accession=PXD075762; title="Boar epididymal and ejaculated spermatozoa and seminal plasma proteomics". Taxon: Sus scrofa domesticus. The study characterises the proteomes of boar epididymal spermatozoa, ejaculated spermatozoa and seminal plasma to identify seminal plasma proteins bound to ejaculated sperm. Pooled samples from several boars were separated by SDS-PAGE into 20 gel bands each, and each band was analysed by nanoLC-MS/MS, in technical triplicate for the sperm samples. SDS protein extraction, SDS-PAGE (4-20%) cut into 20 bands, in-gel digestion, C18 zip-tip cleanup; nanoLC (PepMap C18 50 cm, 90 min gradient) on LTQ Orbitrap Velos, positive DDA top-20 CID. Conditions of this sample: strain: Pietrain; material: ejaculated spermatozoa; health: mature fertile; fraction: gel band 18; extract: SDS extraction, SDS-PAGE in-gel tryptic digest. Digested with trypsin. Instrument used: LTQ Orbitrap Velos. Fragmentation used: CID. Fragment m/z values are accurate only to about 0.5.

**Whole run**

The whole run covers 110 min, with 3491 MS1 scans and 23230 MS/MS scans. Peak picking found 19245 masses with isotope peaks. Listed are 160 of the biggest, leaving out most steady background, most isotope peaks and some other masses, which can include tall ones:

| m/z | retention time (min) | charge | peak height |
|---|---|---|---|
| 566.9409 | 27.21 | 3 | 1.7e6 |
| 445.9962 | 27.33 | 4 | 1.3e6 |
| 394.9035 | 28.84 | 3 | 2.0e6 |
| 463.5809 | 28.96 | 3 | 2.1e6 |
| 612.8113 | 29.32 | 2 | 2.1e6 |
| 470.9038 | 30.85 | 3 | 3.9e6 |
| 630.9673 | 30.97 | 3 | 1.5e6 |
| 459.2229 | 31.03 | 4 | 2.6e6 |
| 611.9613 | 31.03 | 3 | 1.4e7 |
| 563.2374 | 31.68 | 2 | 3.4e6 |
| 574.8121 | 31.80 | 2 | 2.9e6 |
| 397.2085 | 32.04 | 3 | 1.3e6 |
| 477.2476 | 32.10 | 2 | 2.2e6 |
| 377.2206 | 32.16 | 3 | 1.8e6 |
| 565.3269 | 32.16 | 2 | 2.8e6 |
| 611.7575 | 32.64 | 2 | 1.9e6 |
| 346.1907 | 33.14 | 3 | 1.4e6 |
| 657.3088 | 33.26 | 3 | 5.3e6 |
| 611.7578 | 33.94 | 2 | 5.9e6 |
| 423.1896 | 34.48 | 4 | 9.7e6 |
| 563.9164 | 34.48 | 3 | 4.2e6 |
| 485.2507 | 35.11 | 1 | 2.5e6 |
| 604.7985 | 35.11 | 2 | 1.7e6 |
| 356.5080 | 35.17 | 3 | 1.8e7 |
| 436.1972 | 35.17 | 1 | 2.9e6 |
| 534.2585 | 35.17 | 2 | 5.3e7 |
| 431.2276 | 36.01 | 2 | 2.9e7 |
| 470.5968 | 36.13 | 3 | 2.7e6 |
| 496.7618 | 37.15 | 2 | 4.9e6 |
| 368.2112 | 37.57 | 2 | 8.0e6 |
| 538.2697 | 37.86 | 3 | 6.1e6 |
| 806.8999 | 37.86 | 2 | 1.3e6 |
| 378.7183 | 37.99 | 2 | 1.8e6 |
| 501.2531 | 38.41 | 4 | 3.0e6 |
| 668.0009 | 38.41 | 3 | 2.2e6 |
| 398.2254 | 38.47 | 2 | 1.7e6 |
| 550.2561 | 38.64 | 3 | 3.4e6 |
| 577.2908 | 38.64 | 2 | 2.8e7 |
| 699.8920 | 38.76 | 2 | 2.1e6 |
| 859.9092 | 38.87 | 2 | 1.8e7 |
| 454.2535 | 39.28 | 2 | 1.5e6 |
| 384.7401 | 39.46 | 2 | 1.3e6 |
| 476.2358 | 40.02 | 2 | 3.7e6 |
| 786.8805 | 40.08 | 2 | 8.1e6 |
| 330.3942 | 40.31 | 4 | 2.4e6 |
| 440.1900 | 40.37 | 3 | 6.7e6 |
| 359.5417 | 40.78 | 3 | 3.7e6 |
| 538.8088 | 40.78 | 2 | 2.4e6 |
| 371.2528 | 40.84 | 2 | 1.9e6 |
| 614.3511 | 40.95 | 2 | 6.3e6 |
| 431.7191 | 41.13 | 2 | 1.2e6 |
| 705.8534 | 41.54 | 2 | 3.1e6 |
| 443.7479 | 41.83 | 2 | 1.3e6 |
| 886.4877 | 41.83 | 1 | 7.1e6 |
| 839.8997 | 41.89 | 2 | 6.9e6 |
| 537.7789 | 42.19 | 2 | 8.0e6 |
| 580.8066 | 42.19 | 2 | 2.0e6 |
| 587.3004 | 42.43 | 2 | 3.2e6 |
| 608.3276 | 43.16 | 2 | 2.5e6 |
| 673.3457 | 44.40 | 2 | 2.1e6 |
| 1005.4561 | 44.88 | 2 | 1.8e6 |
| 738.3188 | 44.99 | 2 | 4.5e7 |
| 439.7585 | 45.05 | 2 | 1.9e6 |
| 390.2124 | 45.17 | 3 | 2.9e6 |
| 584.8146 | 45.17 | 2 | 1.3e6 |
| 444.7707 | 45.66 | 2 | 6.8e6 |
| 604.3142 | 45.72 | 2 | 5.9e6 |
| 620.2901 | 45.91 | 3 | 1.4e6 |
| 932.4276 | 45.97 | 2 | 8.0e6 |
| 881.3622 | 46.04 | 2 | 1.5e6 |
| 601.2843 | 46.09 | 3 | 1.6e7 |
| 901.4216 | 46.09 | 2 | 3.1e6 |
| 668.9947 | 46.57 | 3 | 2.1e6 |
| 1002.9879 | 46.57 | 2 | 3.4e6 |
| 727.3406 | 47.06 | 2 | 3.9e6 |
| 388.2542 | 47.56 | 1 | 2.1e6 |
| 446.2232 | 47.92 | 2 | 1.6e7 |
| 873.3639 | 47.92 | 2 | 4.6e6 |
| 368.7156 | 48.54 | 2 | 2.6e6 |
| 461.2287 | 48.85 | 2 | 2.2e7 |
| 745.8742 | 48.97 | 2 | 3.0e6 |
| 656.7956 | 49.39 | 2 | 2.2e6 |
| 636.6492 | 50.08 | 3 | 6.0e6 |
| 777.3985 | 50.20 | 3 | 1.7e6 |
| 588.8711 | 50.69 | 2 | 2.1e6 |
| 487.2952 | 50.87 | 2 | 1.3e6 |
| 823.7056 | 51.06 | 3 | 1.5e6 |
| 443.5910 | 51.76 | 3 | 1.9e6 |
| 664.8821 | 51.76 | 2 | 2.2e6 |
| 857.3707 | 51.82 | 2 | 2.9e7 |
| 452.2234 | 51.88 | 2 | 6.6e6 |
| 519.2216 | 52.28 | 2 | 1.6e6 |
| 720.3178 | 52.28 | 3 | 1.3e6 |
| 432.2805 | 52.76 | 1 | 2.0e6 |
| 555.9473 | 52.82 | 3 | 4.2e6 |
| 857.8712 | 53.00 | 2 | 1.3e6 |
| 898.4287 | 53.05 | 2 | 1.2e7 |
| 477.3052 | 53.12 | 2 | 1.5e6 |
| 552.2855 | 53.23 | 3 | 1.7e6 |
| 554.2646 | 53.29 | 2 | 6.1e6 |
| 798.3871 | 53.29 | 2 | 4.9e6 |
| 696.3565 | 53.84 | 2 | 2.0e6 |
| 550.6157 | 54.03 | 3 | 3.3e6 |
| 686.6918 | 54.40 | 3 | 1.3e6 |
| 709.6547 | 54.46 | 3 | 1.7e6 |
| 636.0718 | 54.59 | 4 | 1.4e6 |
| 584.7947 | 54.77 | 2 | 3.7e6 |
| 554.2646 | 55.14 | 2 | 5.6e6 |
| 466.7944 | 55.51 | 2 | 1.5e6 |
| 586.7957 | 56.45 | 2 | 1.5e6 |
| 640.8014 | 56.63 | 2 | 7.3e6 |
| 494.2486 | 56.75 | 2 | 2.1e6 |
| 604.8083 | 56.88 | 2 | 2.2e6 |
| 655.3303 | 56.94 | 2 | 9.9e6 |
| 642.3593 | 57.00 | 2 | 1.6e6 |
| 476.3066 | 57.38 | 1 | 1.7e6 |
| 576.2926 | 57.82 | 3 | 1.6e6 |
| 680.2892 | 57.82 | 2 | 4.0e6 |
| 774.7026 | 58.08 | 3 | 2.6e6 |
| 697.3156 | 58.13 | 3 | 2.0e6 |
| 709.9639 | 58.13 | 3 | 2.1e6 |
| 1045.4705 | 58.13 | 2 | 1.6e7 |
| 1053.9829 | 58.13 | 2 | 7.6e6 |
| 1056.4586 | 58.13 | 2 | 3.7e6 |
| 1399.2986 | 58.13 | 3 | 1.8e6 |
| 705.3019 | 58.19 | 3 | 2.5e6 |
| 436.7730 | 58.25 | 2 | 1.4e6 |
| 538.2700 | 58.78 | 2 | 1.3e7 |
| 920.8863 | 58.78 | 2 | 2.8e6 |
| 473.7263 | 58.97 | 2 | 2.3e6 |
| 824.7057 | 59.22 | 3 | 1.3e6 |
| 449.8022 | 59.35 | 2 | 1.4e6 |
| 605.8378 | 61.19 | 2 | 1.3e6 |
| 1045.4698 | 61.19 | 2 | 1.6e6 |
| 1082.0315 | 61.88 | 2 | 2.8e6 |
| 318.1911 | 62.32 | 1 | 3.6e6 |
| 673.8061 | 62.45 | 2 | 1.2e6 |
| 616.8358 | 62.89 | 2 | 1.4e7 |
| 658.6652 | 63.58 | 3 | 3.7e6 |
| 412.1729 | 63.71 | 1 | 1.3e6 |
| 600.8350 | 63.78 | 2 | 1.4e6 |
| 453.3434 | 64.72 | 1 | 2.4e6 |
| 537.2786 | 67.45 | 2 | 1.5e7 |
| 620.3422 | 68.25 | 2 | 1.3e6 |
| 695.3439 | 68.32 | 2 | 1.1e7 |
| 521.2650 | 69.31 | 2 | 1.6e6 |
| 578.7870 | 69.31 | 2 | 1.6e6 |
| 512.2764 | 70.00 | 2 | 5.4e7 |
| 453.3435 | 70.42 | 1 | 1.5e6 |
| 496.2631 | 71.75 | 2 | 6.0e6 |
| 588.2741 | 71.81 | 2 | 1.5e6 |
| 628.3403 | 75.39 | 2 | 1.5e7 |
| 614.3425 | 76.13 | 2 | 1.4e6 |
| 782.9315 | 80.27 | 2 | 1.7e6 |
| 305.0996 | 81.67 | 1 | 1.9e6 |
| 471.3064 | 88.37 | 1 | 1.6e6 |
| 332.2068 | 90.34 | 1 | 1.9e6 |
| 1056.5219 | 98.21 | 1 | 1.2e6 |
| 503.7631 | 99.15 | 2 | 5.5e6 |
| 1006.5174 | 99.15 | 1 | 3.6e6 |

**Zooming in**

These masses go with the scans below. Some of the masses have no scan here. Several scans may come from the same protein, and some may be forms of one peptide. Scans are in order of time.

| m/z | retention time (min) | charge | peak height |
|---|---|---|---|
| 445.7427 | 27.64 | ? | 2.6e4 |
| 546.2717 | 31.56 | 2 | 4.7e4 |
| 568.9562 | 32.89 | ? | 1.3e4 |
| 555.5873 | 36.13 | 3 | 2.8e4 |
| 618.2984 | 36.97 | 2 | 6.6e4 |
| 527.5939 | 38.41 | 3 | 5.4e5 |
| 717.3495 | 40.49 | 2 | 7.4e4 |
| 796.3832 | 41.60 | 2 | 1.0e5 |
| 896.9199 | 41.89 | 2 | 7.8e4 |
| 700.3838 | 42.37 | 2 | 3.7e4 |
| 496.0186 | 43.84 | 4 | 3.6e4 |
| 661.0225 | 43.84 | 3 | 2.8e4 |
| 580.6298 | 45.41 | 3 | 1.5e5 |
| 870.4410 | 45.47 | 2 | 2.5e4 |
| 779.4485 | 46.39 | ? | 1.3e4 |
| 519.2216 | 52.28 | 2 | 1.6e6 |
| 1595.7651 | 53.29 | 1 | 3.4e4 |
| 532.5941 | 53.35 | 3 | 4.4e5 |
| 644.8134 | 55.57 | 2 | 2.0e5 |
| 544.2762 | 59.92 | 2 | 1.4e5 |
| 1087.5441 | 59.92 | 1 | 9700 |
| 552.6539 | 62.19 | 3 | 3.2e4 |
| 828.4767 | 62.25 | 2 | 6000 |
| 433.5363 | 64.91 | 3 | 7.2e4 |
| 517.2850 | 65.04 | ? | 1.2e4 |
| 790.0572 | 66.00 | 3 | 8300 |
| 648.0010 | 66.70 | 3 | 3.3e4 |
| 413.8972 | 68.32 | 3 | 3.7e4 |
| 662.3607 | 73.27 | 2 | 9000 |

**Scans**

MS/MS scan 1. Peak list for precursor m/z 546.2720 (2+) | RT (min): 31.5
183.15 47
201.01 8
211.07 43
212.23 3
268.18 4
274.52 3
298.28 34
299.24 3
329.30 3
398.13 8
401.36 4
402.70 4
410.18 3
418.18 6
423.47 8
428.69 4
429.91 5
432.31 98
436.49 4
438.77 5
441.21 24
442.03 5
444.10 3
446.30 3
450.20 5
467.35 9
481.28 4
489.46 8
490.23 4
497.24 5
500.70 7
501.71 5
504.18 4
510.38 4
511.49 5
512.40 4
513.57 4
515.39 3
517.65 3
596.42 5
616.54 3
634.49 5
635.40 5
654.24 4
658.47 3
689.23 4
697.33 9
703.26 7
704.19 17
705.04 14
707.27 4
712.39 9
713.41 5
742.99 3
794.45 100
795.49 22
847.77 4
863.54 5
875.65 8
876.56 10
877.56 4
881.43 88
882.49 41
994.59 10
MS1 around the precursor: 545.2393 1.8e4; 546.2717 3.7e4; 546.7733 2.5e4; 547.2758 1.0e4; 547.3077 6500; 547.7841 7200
Call: PLSPTEYER, 99%
Peak annotations:
* 467.35 = y3+
* 596.42 = y4+
* 697.33 = y5+
* 794.45 = y6+
* 881.43 = y7+
* 441.21 = y7++
* 994.59 = y8+
* 211.07 = b2+
* 298.28 = b3+
* 863.54 = y7-H2O+
* 432.31 = y7-H2O++
* 183.15 = a2+
* 795.49 = y6+ M+1
* 882.49 = y7+ M+1

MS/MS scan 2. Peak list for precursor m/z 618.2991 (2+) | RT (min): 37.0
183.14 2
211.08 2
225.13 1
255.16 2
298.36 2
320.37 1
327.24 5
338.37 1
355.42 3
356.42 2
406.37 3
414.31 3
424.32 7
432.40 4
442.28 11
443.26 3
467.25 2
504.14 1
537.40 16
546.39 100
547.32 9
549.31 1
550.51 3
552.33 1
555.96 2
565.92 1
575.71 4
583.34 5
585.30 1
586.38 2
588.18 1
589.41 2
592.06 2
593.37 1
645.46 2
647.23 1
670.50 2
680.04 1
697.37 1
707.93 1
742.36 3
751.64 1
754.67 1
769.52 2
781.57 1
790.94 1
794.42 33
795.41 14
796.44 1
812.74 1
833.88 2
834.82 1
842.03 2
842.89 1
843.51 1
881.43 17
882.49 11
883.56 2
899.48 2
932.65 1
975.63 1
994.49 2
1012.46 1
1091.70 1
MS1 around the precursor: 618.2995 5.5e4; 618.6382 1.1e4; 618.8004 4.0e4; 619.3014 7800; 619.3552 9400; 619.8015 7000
Against scan 1, this peptide measures about 144.05 Da heavier. Shared peaks include that scan's y6+, y7+ and y8+. Shifted by that mass: scan 1's b2+ to 355.42 (b4+ here), b3+ to 442.28 (b5+ here).
Call: GSPLSPTEYER, 99%
Peak annotations:
* 794.42 = y6+
* 881.43 = y7+
* 994.49 = y8+
* 546.39 = y9++
* 355.42 = b4+
* 442.28 = b5+
* 432.40 = y7-H2O++
* 537.40 = y9-H2O++
* 424.32 = b5-H2O+
* 327.24 = a4+
* 414.31 = a5+
* 443.26 = b5+ M+1
* 795.41 = y6+ M+1
* 882.49 = y7+ M+1

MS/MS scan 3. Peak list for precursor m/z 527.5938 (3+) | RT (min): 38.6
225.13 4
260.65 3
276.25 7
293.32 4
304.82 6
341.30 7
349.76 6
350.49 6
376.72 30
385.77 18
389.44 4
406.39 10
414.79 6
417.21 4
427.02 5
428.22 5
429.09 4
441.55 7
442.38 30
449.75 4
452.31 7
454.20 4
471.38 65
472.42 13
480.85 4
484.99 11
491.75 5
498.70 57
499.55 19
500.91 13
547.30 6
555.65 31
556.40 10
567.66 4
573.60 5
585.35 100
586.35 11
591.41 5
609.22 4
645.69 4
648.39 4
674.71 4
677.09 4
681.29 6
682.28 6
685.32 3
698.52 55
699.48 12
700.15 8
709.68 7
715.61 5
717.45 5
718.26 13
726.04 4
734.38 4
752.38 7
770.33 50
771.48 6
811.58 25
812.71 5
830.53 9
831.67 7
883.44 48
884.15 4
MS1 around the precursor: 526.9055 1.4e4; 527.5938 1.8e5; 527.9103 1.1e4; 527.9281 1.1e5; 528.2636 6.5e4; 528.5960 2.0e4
Call: YRQHPSNFQFQ[+0.9840]K, 75%; else YRQHPSNFQ[+0.9840]FQK, 15%
Peak annotations under the best match:
* 698.52 = y5+
* 498.70 = y8++
* 585.35 = b4+
* 883.44 = b7+
* 442.38 = b7++
* 718.26 = b11++
* 406.39 = y3-NH3+ or y6++
* 586.35 = b4+ M+1
* 699.48 = y5+ M+1

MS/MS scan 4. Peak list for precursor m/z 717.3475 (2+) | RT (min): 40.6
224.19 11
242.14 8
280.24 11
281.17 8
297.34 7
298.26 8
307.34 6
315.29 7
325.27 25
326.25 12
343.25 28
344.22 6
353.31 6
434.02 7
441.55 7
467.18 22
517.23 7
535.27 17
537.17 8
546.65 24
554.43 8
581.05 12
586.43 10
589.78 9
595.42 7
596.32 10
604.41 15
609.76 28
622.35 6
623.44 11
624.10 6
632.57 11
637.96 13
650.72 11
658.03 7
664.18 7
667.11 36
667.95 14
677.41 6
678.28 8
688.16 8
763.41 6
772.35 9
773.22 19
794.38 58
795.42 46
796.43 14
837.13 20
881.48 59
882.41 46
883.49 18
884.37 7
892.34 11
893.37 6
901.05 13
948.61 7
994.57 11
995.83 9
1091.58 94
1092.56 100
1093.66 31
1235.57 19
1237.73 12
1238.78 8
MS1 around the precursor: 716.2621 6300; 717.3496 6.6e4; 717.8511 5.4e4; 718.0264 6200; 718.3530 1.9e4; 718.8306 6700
Relative to scan 2, the neutral mass is about 198.10 Da heavier. Recurring here: that scan's y6+, y7+, y8+ and y9++.
Call: TPGSPLSPTEYER, 99%
Peak annotations:
* 467.18 = y3+
* 596.32 = y4+
* 794.38 = y6+
* 881.48 = y7+
* 441.55 = y7++
* 994.57 = y8+
* 1091.58 = y9+
* 546.65 = y9++
* 589.78 = y10++
* 1235.57 = y11+
* 667.11 = y12++
* 343.25 = b4+
* 581.05 = y10-H2O++
* 658.03 = y12-H2O++
* 325.27 = b4-H2O+
* 535.27 = b6-H2O+
* 622.35 = b7-H2O+
* 315.29 = a4+

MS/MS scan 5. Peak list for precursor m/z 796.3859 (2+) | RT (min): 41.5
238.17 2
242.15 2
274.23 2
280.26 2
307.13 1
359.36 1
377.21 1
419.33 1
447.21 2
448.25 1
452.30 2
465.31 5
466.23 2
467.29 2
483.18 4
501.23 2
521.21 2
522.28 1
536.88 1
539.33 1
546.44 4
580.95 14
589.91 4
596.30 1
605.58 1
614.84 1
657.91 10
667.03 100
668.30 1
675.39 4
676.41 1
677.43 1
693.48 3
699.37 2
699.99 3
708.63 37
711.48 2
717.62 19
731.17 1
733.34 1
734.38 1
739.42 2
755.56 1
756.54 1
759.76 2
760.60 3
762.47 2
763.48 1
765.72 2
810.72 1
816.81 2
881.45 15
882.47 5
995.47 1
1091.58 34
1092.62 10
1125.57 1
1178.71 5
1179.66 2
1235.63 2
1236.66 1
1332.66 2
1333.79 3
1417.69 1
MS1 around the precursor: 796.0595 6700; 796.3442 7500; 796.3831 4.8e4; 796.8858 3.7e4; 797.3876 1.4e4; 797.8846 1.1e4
Compared with scan 4, this peptide measures about 158.08 Da heavier. Recurring here: scan 4's y3+, y7+, y9+, y9++, y10++ and y12++. Shifted by that mass: scan 4's b4+ to 501.23 (b6+ here).
Call: ASTPGSPLSPTEYER, 99%
Peak annotations:
* 467.29 = y3+
* 881.45 = y7+
* 1091.58 = y9+
* 546.44 = y9++
* 1178.71 = y10+
* 589.91 = y10++
* 1332.66 = y12+
* 667.03 = y12++
* 717.62 = y13++
* 501.23 = b6+
* 1417.69 = b14+
* 580.95 = y10-H2O++
* 657.91 = y12-H2O++
* 708.63 = y13-H2O++
* 483.18 = b6-H2O+
* 693.48 = b8-H2O+
* 882.47 = y7+ M+1
* 1092.62 = y9+ M+1
* 1179.66 = y10+ M+1

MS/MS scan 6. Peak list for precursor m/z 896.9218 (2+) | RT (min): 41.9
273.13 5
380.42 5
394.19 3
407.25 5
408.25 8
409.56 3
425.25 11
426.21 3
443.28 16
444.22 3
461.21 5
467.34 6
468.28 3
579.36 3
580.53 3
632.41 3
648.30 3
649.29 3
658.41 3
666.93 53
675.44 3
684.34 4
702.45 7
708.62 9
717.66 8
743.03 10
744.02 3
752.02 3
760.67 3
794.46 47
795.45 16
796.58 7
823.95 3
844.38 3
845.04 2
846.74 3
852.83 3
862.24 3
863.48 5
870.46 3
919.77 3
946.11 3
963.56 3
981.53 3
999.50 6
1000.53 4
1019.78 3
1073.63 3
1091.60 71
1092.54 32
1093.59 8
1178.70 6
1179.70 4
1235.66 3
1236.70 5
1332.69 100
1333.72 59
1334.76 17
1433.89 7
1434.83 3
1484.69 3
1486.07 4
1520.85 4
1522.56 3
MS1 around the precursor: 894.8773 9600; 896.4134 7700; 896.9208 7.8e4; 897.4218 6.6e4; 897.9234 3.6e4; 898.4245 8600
Compared with scan 5, this peptide measures about 201.07 Da heavier. The peaks in common include that scan's y3+, y9+, y10+, y12+, y12++ and y13++. Moved by the same mass: that scan's b6+ to 702.45 (b8+ here).
Call: NSASTPGSPLSPTEYER, 99%
Peak annotations:
* 467.34 = y3+
* 794.46 = y6+
* 1091.60 = y9+
* 1178.70 = y10+
* 1235.66 = y11+
* 1332.69 = y12+
* 666.93 = y12++
* 1433.89 = y13+
* 717.66 = y13++
* 1520.85 = y14+
* 273.13 = b3+
* 461.21 = b5+
* 702.45 = b8+
* 999.50 = b11+
* 579.36 = y4-NH3+
* 863.48 = y7-H2O+
* 1073.63 = y9-H2O+
* 708.62 = y13-H2O++
* 443.28 = b5-H2O+
* 684.34 = b8-H2O+
* 981.53 = b11-H2O+
* 795.45 = y6+ M+1
* 1000.53 = b11+ M+1
* 1092.54 = y9+ M+1
* 1333.72 = y12+ M+1
* 1434.83 = y13+ M+1

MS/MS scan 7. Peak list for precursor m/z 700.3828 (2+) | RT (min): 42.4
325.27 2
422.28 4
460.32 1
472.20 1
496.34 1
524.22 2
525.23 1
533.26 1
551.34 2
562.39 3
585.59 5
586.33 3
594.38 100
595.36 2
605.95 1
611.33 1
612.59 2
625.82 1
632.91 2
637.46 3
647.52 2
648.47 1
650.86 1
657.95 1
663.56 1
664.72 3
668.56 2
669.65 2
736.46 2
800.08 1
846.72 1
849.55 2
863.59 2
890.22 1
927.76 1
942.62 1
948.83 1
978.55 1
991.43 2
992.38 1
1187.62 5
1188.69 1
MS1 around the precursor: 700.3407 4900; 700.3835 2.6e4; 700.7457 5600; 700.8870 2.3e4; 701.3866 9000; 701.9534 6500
Call: VIPVQQAIQ[+0.9840]M[+15.9949]QK, 95%
Peak annotations:
* 422.28 = y3+
* 551.34 = y4+
* 863.59 = y7+
* 991.43 = y8+
* 1187.62 = y10+
* 594.38 = y10++
* 736.46 = b7+
* 849.55 = b8+
* 637.46 = a6+
* 992.38 = y8+ M+1
* 1188.69 = y10+ M+1

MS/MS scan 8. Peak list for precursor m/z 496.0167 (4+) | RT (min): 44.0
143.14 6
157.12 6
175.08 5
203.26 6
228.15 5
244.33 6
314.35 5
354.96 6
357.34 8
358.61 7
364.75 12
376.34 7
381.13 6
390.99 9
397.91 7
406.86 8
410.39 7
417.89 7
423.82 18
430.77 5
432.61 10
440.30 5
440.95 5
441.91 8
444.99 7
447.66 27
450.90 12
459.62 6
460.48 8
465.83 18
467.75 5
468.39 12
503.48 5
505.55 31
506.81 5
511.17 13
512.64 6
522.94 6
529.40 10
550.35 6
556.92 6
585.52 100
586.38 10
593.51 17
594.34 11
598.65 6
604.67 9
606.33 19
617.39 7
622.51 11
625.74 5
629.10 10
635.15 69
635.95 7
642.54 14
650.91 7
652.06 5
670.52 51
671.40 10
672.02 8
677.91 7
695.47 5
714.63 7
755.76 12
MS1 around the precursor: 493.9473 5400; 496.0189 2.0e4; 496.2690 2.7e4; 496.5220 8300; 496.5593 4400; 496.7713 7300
Call: TTGLVGLAVC[+57.0215]ETPHERLK, 99%
Peak annotations:
* 505.55 = y8++
* 585.52 = y9++
* 635.15 = y10++
* 423.82 = y10+++
* 670.52 = y11++
* 755.76 = y13++
* 529.40 = b6+
* 642.54 = b7+
* 357.34 = b8++
* 511.17 = b6-H2O+
* 175.08 = a2+

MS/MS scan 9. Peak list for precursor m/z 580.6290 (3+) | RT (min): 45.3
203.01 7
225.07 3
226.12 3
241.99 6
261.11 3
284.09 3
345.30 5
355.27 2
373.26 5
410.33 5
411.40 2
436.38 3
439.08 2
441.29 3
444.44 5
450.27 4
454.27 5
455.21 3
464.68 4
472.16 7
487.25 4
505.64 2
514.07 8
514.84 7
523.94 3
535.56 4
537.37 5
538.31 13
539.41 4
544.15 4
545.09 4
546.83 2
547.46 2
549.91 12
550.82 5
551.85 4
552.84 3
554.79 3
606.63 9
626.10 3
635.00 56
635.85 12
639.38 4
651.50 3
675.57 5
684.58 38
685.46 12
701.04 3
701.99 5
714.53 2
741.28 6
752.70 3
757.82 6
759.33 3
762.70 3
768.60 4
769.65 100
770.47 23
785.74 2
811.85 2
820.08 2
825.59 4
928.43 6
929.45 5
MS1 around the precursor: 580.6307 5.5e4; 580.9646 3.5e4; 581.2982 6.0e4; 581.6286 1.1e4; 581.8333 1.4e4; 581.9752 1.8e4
Call: TTGLVGLAVC[+57.0215]ETPHER, 99%
Peak annotations:
* 441.29 = y3+
* 538.31 = y4+
* 639.38 = y5+
* 928.43 = y7+
* 549.91 = y9++
* 606.63 = y10++
* 635.00 = y11++
* 684.58 = y12++
* 769.65 = y14++
* 203.01 = b2+
* 373.26 = b4+
* 472.16 = b5+
* 539.41 = y4+ M+1

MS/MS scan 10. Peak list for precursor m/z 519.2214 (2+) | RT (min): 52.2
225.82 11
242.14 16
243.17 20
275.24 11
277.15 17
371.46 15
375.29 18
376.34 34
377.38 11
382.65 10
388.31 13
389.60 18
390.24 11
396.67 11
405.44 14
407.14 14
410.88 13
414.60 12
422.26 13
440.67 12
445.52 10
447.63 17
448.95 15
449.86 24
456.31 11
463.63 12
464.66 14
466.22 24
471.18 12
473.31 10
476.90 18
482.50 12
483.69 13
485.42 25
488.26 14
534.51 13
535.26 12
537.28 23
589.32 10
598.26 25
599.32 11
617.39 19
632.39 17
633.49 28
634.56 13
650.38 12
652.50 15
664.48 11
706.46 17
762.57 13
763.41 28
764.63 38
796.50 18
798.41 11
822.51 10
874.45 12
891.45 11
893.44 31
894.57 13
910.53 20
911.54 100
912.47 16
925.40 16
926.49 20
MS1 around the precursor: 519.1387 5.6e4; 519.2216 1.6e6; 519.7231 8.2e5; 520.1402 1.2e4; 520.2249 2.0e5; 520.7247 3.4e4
Call: no reliable match

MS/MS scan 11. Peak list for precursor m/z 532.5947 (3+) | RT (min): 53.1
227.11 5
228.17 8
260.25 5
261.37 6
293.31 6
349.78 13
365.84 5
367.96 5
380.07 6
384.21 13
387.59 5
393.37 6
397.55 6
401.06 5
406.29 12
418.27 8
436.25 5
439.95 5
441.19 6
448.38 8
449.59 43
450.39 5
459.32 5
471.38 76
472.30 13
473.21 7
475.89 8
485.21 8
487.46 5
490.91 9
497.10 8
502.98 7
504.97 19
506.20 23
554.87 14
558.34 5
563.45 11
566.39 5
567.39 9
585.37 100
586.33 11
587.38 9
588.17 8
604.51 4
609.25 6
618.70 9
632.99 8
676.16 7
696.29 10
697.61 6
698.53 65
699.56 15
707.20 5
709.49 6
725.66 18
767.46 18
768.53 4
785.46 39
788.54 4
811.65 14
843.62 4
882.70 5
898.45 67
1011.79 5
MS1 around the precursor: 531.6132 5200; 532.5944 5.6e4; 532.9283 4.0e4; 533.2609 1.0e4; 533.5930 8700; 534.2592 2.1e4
Call: YRQHP[+15.9949]SNFQFQK, 90%
Peak annotations:
* 697.61 = y5+
* 811.65 = y6+
* 406.29 = y6++
* 898.45 = y7+
* 449.59 = y7++
* 506.20 = y8++
* 448.38 = b3+
* 585.37 = b4+
* 698.53 = b5+
* 785.46 = b6+
* 393.37 = b6++
* 725.66 = b11++
* 567.39 = b4-H2O+
* 767.46 = b6-H2O+
* 586.33 = b4+ M+1
* 699.56 = b5+ M+1
* 768.53 = b6-H2O+ M+1

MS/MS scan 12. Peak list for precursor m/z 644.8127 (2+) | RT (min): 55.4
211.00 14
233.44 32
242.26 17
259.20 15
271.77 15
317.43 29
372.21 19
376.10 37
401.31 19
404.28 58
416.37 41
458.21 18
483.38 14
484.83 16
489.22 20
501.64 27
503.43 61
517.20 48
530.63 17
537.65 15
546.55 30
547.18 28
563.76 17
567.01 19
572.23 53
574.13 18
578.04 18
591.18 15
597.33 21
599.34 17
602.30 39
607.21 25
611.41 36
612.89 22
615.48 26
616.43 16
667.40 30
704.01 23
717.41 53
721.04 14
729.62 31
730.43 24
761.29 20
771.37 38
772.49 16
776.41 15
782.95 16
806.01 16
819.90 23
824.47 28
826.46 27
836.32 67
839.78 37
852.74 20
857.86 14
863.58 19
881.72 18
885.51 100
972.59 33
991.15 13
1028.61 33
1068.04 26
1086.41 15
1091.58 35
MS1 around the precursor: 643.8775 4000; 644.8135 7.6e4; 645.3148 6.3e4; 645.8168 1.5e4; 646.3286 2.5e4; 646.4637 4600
Call: C[+57.0215]SQPVSILSPNS, 65%
Peak annotations:
* 317.43 = y3+
* 404.28 = y4+
* 517.20 = y5+
* 717.41 = y7+
* 376.10 = b3+
* 572.23 = b5+
* 885.51 = b8+
* 972.59 = b9+

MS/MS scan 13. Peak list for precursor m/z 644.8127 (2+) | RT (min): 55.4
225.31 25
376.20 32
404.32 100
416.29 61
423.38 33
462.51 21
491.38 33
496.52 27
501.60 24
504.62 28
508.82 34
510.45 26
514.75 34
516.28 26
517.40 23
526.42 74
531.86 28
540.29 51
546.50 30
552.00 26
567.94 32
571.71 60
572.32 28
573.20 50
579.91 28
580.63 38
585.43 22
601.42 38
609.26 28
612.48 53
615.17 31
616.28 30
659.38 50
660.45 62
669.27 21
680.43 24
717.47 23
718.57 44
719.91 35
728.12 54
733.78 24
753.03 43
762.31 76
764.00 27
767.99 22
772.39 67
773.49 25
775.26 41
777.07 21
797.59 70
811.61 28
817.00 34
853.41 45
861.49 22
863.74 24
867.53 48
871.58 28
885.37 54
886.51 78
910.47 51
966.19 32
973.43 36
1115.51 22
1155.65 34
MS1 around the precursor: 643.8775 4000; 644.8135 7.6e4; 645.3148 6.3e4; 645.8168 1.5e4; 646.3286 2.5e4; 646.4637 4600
Call: C[+57.0215]SQPVSILSPNS, 65%
Peak annotations:
* 404.32 = y4+
* 717.47 = y7+
* 376.20 = b3+
* 572.32 = b5+
* 659.38 = b6+
* 772.39 = b7+
* 885.37 = b8+
* 773.49 = b7+ M+1

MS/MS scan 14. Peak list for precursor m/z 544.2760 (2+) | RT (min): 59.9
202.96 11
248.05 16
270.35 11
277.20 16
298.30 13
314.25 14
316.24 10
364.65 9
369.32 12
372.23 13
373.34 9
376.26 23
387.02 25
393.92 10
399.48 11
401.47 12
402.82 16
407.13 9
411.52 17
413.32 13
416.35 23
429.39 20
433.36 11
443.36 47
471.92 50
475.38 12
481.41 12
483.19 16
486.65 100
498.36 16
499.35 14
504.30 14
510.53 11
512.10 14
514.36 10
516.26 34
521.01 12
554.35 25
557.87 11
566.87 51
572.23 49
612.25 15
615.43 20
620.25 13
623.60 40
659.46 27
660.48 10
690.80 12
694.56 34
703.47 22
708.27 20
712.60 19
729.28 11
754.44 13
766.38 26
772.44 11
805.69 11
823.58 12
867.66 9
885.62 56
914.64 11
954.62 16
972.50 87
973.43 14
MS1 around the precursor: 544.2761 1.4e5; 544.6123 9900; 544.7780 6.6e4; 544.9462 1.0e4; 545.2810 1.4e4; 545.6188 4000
Call: C[+57.0215]SQPVSILSP, 99%
Peak annotations:
* 316.24 = y3+
* 429.39 = y4+
* 516.26 = y5+
* 615.43 = y6+
* 712.60 = y7+
* 248.05 = b2+
* 376.26 = b3+
* 572.23 = b5+
* 659.46 = b6+
* 772.44 = b7+
* 885.62 = b8+
* 972.50 = b9+
* 298.30 = y3-H2O+
* 823.58 = y8-NH3+
* 554.35 = b5-H2O+
* 754.44 = b7-H2O+
* 954.62 = b9-H2O+
* 660.48 = b6+ M+1
* 973.43 = b9+ M+1

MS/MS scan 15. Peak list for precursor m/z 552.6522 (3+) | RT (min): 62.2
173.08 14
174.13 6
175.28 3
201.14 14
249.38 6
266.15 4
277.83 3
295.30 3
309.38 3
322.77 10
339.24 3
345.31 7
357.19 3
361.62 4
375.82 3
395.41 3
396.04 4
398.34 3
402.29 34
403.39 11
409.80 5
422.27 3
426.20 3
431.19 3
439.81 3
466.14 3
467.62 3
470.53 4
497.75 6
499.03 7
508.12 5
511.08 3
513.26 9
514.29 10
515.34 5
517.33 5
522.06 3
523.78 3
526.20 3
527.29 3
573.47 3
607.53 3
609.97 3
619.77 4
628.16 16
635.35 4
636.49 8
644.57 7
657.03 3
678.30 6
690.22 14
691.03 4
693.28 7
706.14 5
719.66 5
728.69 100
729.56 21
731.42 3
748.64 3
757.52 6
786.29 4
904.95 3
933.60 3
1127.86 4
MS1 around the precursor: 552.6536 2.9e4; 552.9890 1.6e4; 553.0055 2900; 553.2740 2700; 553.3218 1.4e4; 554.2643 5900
Call: SIALKPPASFLEGVAR, 99%
Peak annotations:
* 345.31 = y3+
* 402.29 = y4+
* 322.77 = y6++
* 439.81 = y8++
* 636.49 = y12++
* 728.69 = y14++
* 201.14 = b2+
* 628.16 = b12++
* 706.14 = b14++
* 514.29 = y5-NH3+
* 173.08 = a2+ or y3++
* 513.26 = b5+ or y5-H2O+
* 403.39 = y4+ M+1

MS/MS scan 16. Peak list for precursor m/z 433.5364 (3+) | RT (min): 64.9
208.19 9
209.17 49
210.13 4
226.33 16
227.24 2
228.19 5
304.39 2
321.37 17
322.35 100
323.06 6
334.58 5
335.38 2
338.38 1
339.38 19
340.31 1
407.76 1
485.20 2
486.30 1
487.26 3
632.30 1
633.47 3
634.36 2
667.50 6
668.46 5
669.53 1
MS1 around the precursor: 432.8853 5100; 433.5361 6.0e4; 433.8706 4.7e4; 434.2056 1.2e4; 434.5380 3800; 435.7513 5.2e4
Call: unassigned

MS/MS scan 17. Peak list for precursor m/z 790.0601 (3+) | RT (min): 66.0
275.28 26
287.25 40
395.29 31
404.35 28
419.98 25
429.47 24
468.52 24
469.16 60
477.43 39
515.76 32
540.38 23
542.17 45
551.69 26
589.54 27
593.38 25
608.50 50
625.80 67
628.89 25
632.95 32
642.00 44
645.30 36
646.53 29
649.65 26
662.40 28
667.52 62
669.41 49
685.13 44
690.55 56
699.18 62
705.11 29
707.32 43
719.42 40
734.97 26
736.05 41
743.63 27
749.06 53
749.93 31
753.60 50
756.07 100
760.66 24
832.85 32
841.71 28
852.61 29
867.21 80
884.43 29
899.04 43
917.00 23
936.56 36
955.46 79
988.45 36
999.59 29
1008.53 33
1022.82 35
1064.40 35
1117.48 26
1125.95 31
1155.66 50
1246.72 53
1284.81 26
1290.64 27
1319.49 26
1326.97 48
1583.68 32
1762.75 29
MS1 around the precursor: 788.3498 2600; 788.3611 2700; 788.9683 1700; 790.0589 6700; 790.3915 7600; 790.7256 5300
Call: QVEGKNPVTIFSLATNEM[+15.9949]W[+31.9898]R, 85%
Peak annotations:
* 540.38 = y3+
* 669.41 = y4+
* 884.43 = y6+
* 955.46 = y7+
* 1155.66 = y9+
* 753.60 = b7+
* 852.61 = b8+
* 477.43 = b9++
* 707.32 = b13++
* 988.45 = b18++
* 468.52 = b9-H2O++
* 841.71 = b16-H2O++

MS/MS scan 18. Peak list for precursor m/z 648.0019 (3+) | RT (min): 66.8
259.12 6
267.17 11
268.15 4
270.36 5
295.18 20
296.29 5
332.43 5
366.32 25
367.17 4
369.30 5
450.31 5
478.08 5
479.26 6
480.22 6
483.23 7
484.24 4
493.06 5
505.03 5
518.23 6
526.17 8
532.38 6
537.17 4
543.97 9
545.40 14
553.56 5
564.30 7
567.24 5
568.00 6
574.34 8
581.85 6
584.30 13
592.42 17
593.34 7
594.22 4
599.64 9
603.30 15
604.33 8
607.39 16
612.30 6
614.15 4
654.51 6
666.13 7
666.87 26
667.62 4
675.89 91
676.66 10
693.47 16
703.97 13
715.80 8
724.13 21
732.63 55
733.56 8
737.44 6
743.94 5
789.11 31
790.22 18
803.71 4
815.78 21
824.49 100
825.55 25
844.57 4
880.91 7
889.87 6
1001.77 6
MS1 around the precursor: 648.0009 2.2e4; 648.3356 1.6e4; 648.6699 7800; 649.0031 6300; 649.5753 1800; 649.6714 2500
Call: FFALLTPTWKAETTC[+57.0215]R, 99%
Peak annotations:
* 737.44 = y6+
* 675.89 = y11++
* 732.63 = y12++
* 789.11 = y13++
* 824.49 = y14++
* 295.18 = b2+
* 366.32 = b3+
* 479.26 = b4+
* 592.42 = b5+
* 693.47 = b6+
* 603.30 = b10++
* 666.87 = y11-H2O++
* 267.17 = a2+
* 367.17 = b3+ M+1
* 593.34 = b5+ M+1

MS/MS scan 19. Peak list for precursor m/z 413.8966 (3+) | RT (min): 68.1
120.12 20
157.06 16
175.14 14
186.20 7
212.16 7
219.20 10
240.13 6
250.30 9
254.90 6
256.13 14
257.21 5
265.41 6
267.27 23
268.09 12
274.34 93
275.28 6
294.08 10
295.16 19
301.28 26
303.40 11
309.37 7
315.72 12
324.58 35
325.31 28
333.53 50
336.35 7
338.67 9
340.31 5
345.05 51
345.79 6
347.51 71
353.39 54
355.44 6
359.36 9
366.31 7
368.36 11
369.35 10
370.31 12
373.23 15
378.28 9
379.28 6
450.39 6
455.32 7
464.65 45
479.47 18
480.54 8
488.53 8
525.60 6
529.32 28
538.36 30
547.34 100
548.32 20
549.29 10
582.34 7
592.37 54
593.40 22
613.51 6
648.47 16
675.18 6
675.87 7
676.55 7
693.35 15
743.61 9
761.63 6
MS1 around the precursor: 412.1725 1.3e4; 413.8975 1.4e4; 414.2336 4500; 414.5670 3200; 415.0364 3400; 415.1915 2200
Compared with scan 18, the neutral mass is about 702.32 Da lighter. Recurring here: that scan's b2+, b3+, b4+, b5+ and b6+. Moved by the same mass, divided by the ion's charge: that scan's y11++ to 324.58 (y5++ here).
Call: FFALLTPTW[+15.9949]K, 50%; else FFALLTP[+15.9949]TWK, 20%
Peak annotations under the best match:
* 175.14 = y2++
* 450.39 = y3+
* 274.34 = y4++
* 648.47 = y5+
* 324.58 = y5++
* 761.63 = y6+
* 295.16 = b2+
* 366.31 = b3+
* 479.47 = b4+
* 592.37 = b5+
* 693.35 = b6+
* 347.51 = b6++
* 529.32 = y4-H2O+
* 267.27 = a2+
* 120.12 = imm(F)
* 480.54 = b4+ M+1
* 593.40 = b5+ M+1

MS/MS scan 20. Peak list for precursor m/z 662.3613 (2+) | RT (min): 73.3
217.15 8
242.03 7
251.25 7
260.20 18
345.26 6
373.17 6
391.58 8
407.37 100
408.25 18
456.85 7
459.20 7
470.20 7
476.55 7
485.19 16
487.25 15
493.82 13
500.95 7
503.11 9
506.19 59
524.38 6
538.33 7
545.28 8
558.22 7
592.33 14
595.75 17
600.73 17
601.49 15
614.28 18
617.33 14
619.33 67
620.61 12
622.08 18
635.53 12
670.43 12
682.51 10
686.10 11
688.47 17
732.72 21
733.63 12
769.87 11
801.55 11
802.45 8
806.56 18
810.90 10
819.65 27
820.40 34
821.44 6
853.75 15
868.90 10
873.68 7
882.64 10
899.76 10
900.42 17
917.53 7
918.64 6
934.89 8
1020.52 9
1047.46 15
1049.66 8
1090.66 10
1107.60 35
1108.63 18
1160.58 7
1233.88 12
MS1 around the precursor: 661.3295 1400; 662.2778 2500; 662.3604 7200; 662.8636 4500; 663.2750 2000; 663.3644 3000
Call: TDSSNSILVFLK, 99%
Peak annotations:
* 260.20 = y2+
* 407.37 = y3+
* 506.19 = y4+
* 619.33 = y5+
* 732.72 = y6+
* 819.65 = y7+
* 1020.52 = y9+
* 1107.60 = y10+
* 217.15 = b2+
* 592.33 = b6+
* 917.53 = b9+
* 1090.66 = y10-NH3+
* 373.17 = b4-H2O+
* 487.25 = b5-H2O+
* 688.47 = b7-NH3+
* 900.42 = b9-NH3+
* 1047.46 = b10-NH3+
* 1160.58 = b11-NH3+
* 801.55 = y7-H2O+ or b8-NH3+
* 408.25 = y3+ M+1
* 733.63 = y6+ M+1
* 1108.63 = y10+ M+1

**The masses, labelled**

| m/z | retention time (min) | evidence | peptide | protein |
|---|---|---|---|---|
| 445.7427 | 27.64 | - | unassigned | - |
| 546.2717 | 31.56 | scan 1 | PLSPTEYER | ACRBP |
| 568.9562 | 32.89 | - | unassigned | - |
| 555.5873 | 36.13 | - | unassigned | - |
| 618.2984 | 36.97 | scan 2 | GSPLSPTEYER | ACRBP |
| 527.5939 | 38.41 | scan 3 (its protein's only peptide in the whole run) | YRQHPSNFQFQ[+0.9840]K (site uncertain) | Nebulin isoform 3 (A0A481BBQ7) (rests on one peptide) |
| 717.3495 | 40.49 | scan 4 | TPGSPLSPTEYER | ACRBP |
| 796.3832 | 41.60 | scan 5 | ASTPGSPLSPTEYER | ACRBP |
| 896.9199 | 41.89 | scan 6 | NSASTPGSPLSPTEYER | ACRBP |
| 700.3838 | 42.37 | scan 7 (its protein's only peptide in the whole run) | VIPVQQAIQ[+0.9840]M[+15.9949]QK | Uncharacterized protein (A0A8D0JYD7) (rests on one peptide) |
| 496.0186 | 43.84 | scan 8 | TTGLVGLAVC[+57.0215]ETPHERLK | NADH dehydrogenase [ubiquinone] 1 alpha subcomplex subunit 5 (A0A8D0XSP9) |
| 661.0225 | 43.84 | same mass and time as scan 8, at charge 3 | TTGLVGLAVC[+57.0215]ETPHERLK | NADH dehydrogenase [ubiquinone] 1 alpha subcomplex subunit 5 (A0A8D0XSP9) |
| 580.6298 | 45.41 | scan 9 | TTGLVGLAVC[+57.0215]ETPHER | NADH dehydrogenase [ubiquinone] 1 alpha subcomplex subunit 5 (A0A8D0XSP9) |
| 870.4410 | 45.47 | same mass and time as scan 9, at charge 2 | TTGLVGLAVC[+57.0215]ETPHER | NADH dehydrogenase [ubiquinone] 1 alpha subcomplex subunit 5 (A0A8D0XSP9) |
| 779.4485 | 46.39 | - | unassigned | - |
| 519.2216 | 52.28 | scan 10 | unassigned | - |
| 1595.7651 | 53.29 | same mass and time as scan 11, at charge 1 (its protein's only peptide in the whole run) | YRQHP[+15.9949]SNFQFQK | Nebulin isoform 3 (A0A481BBQ7) (rests on one peptide) |
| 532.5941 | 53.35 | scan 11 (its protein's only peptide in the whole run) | YRQHP[+15.9949]SNFQFQK | Nebulin isoform 3 (A0A481BBQ7) (rests on one peptide) |
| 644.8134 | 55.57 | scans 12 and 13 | C[+57.0215]SQPVSILSPNS (uncertain) | ACRBP, if the peptide is right |
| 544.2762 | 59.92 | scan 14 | C[+57.0215]SQPVSILSP | ACRBP |
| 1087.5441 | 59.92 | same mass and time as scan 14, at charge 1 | C[+57.0215]SQPVSILSP | ACRBP |
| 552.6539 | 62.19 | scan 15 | SIALKPPASFLEGVAR | NDUFA11 |
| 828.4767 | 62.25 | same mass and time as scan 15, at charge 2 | SIALKPPASFLEGVAR | NDUFA11 |
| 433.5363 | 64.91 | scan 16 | unassigned | - |
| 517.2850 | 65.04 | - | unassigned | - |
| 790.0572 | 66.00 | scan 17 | QVEGKNPVTIFSLATNEM[+15.9949]W[+31.9898]R | SSBP1 |
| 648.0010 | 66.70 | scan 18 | FFALLTPTWKAETTC[+57.0215]R | ACRBP |
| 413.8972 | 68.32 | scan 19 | FFALLTPTW[+15.9949]K (uncertain) | ACRBP, if the peptide is right |
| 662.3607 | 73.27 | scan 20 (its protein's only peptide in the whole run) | TDSSNSILVFLK | KIAA0319 like (M3TYA5) (rests on one peptide) |

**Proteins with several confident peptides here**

- Scans 1, 2, 4, 5, 6, 14 and 18: 7 peptides of Acrosin-binding protein (ACRBP, Q29016). These scans cover residues 29-61 and 123-132 of its 539 residues. Scans 12, 13 and 19 may belong here too.
- Scans 8 and 9: 2 peptides of NADH dehydrogenase [ubiquinone] 1 alpha subcomplex subunit 5 (A0A8D0XSP9). These scans cover residues 11-28 of its 119 residues.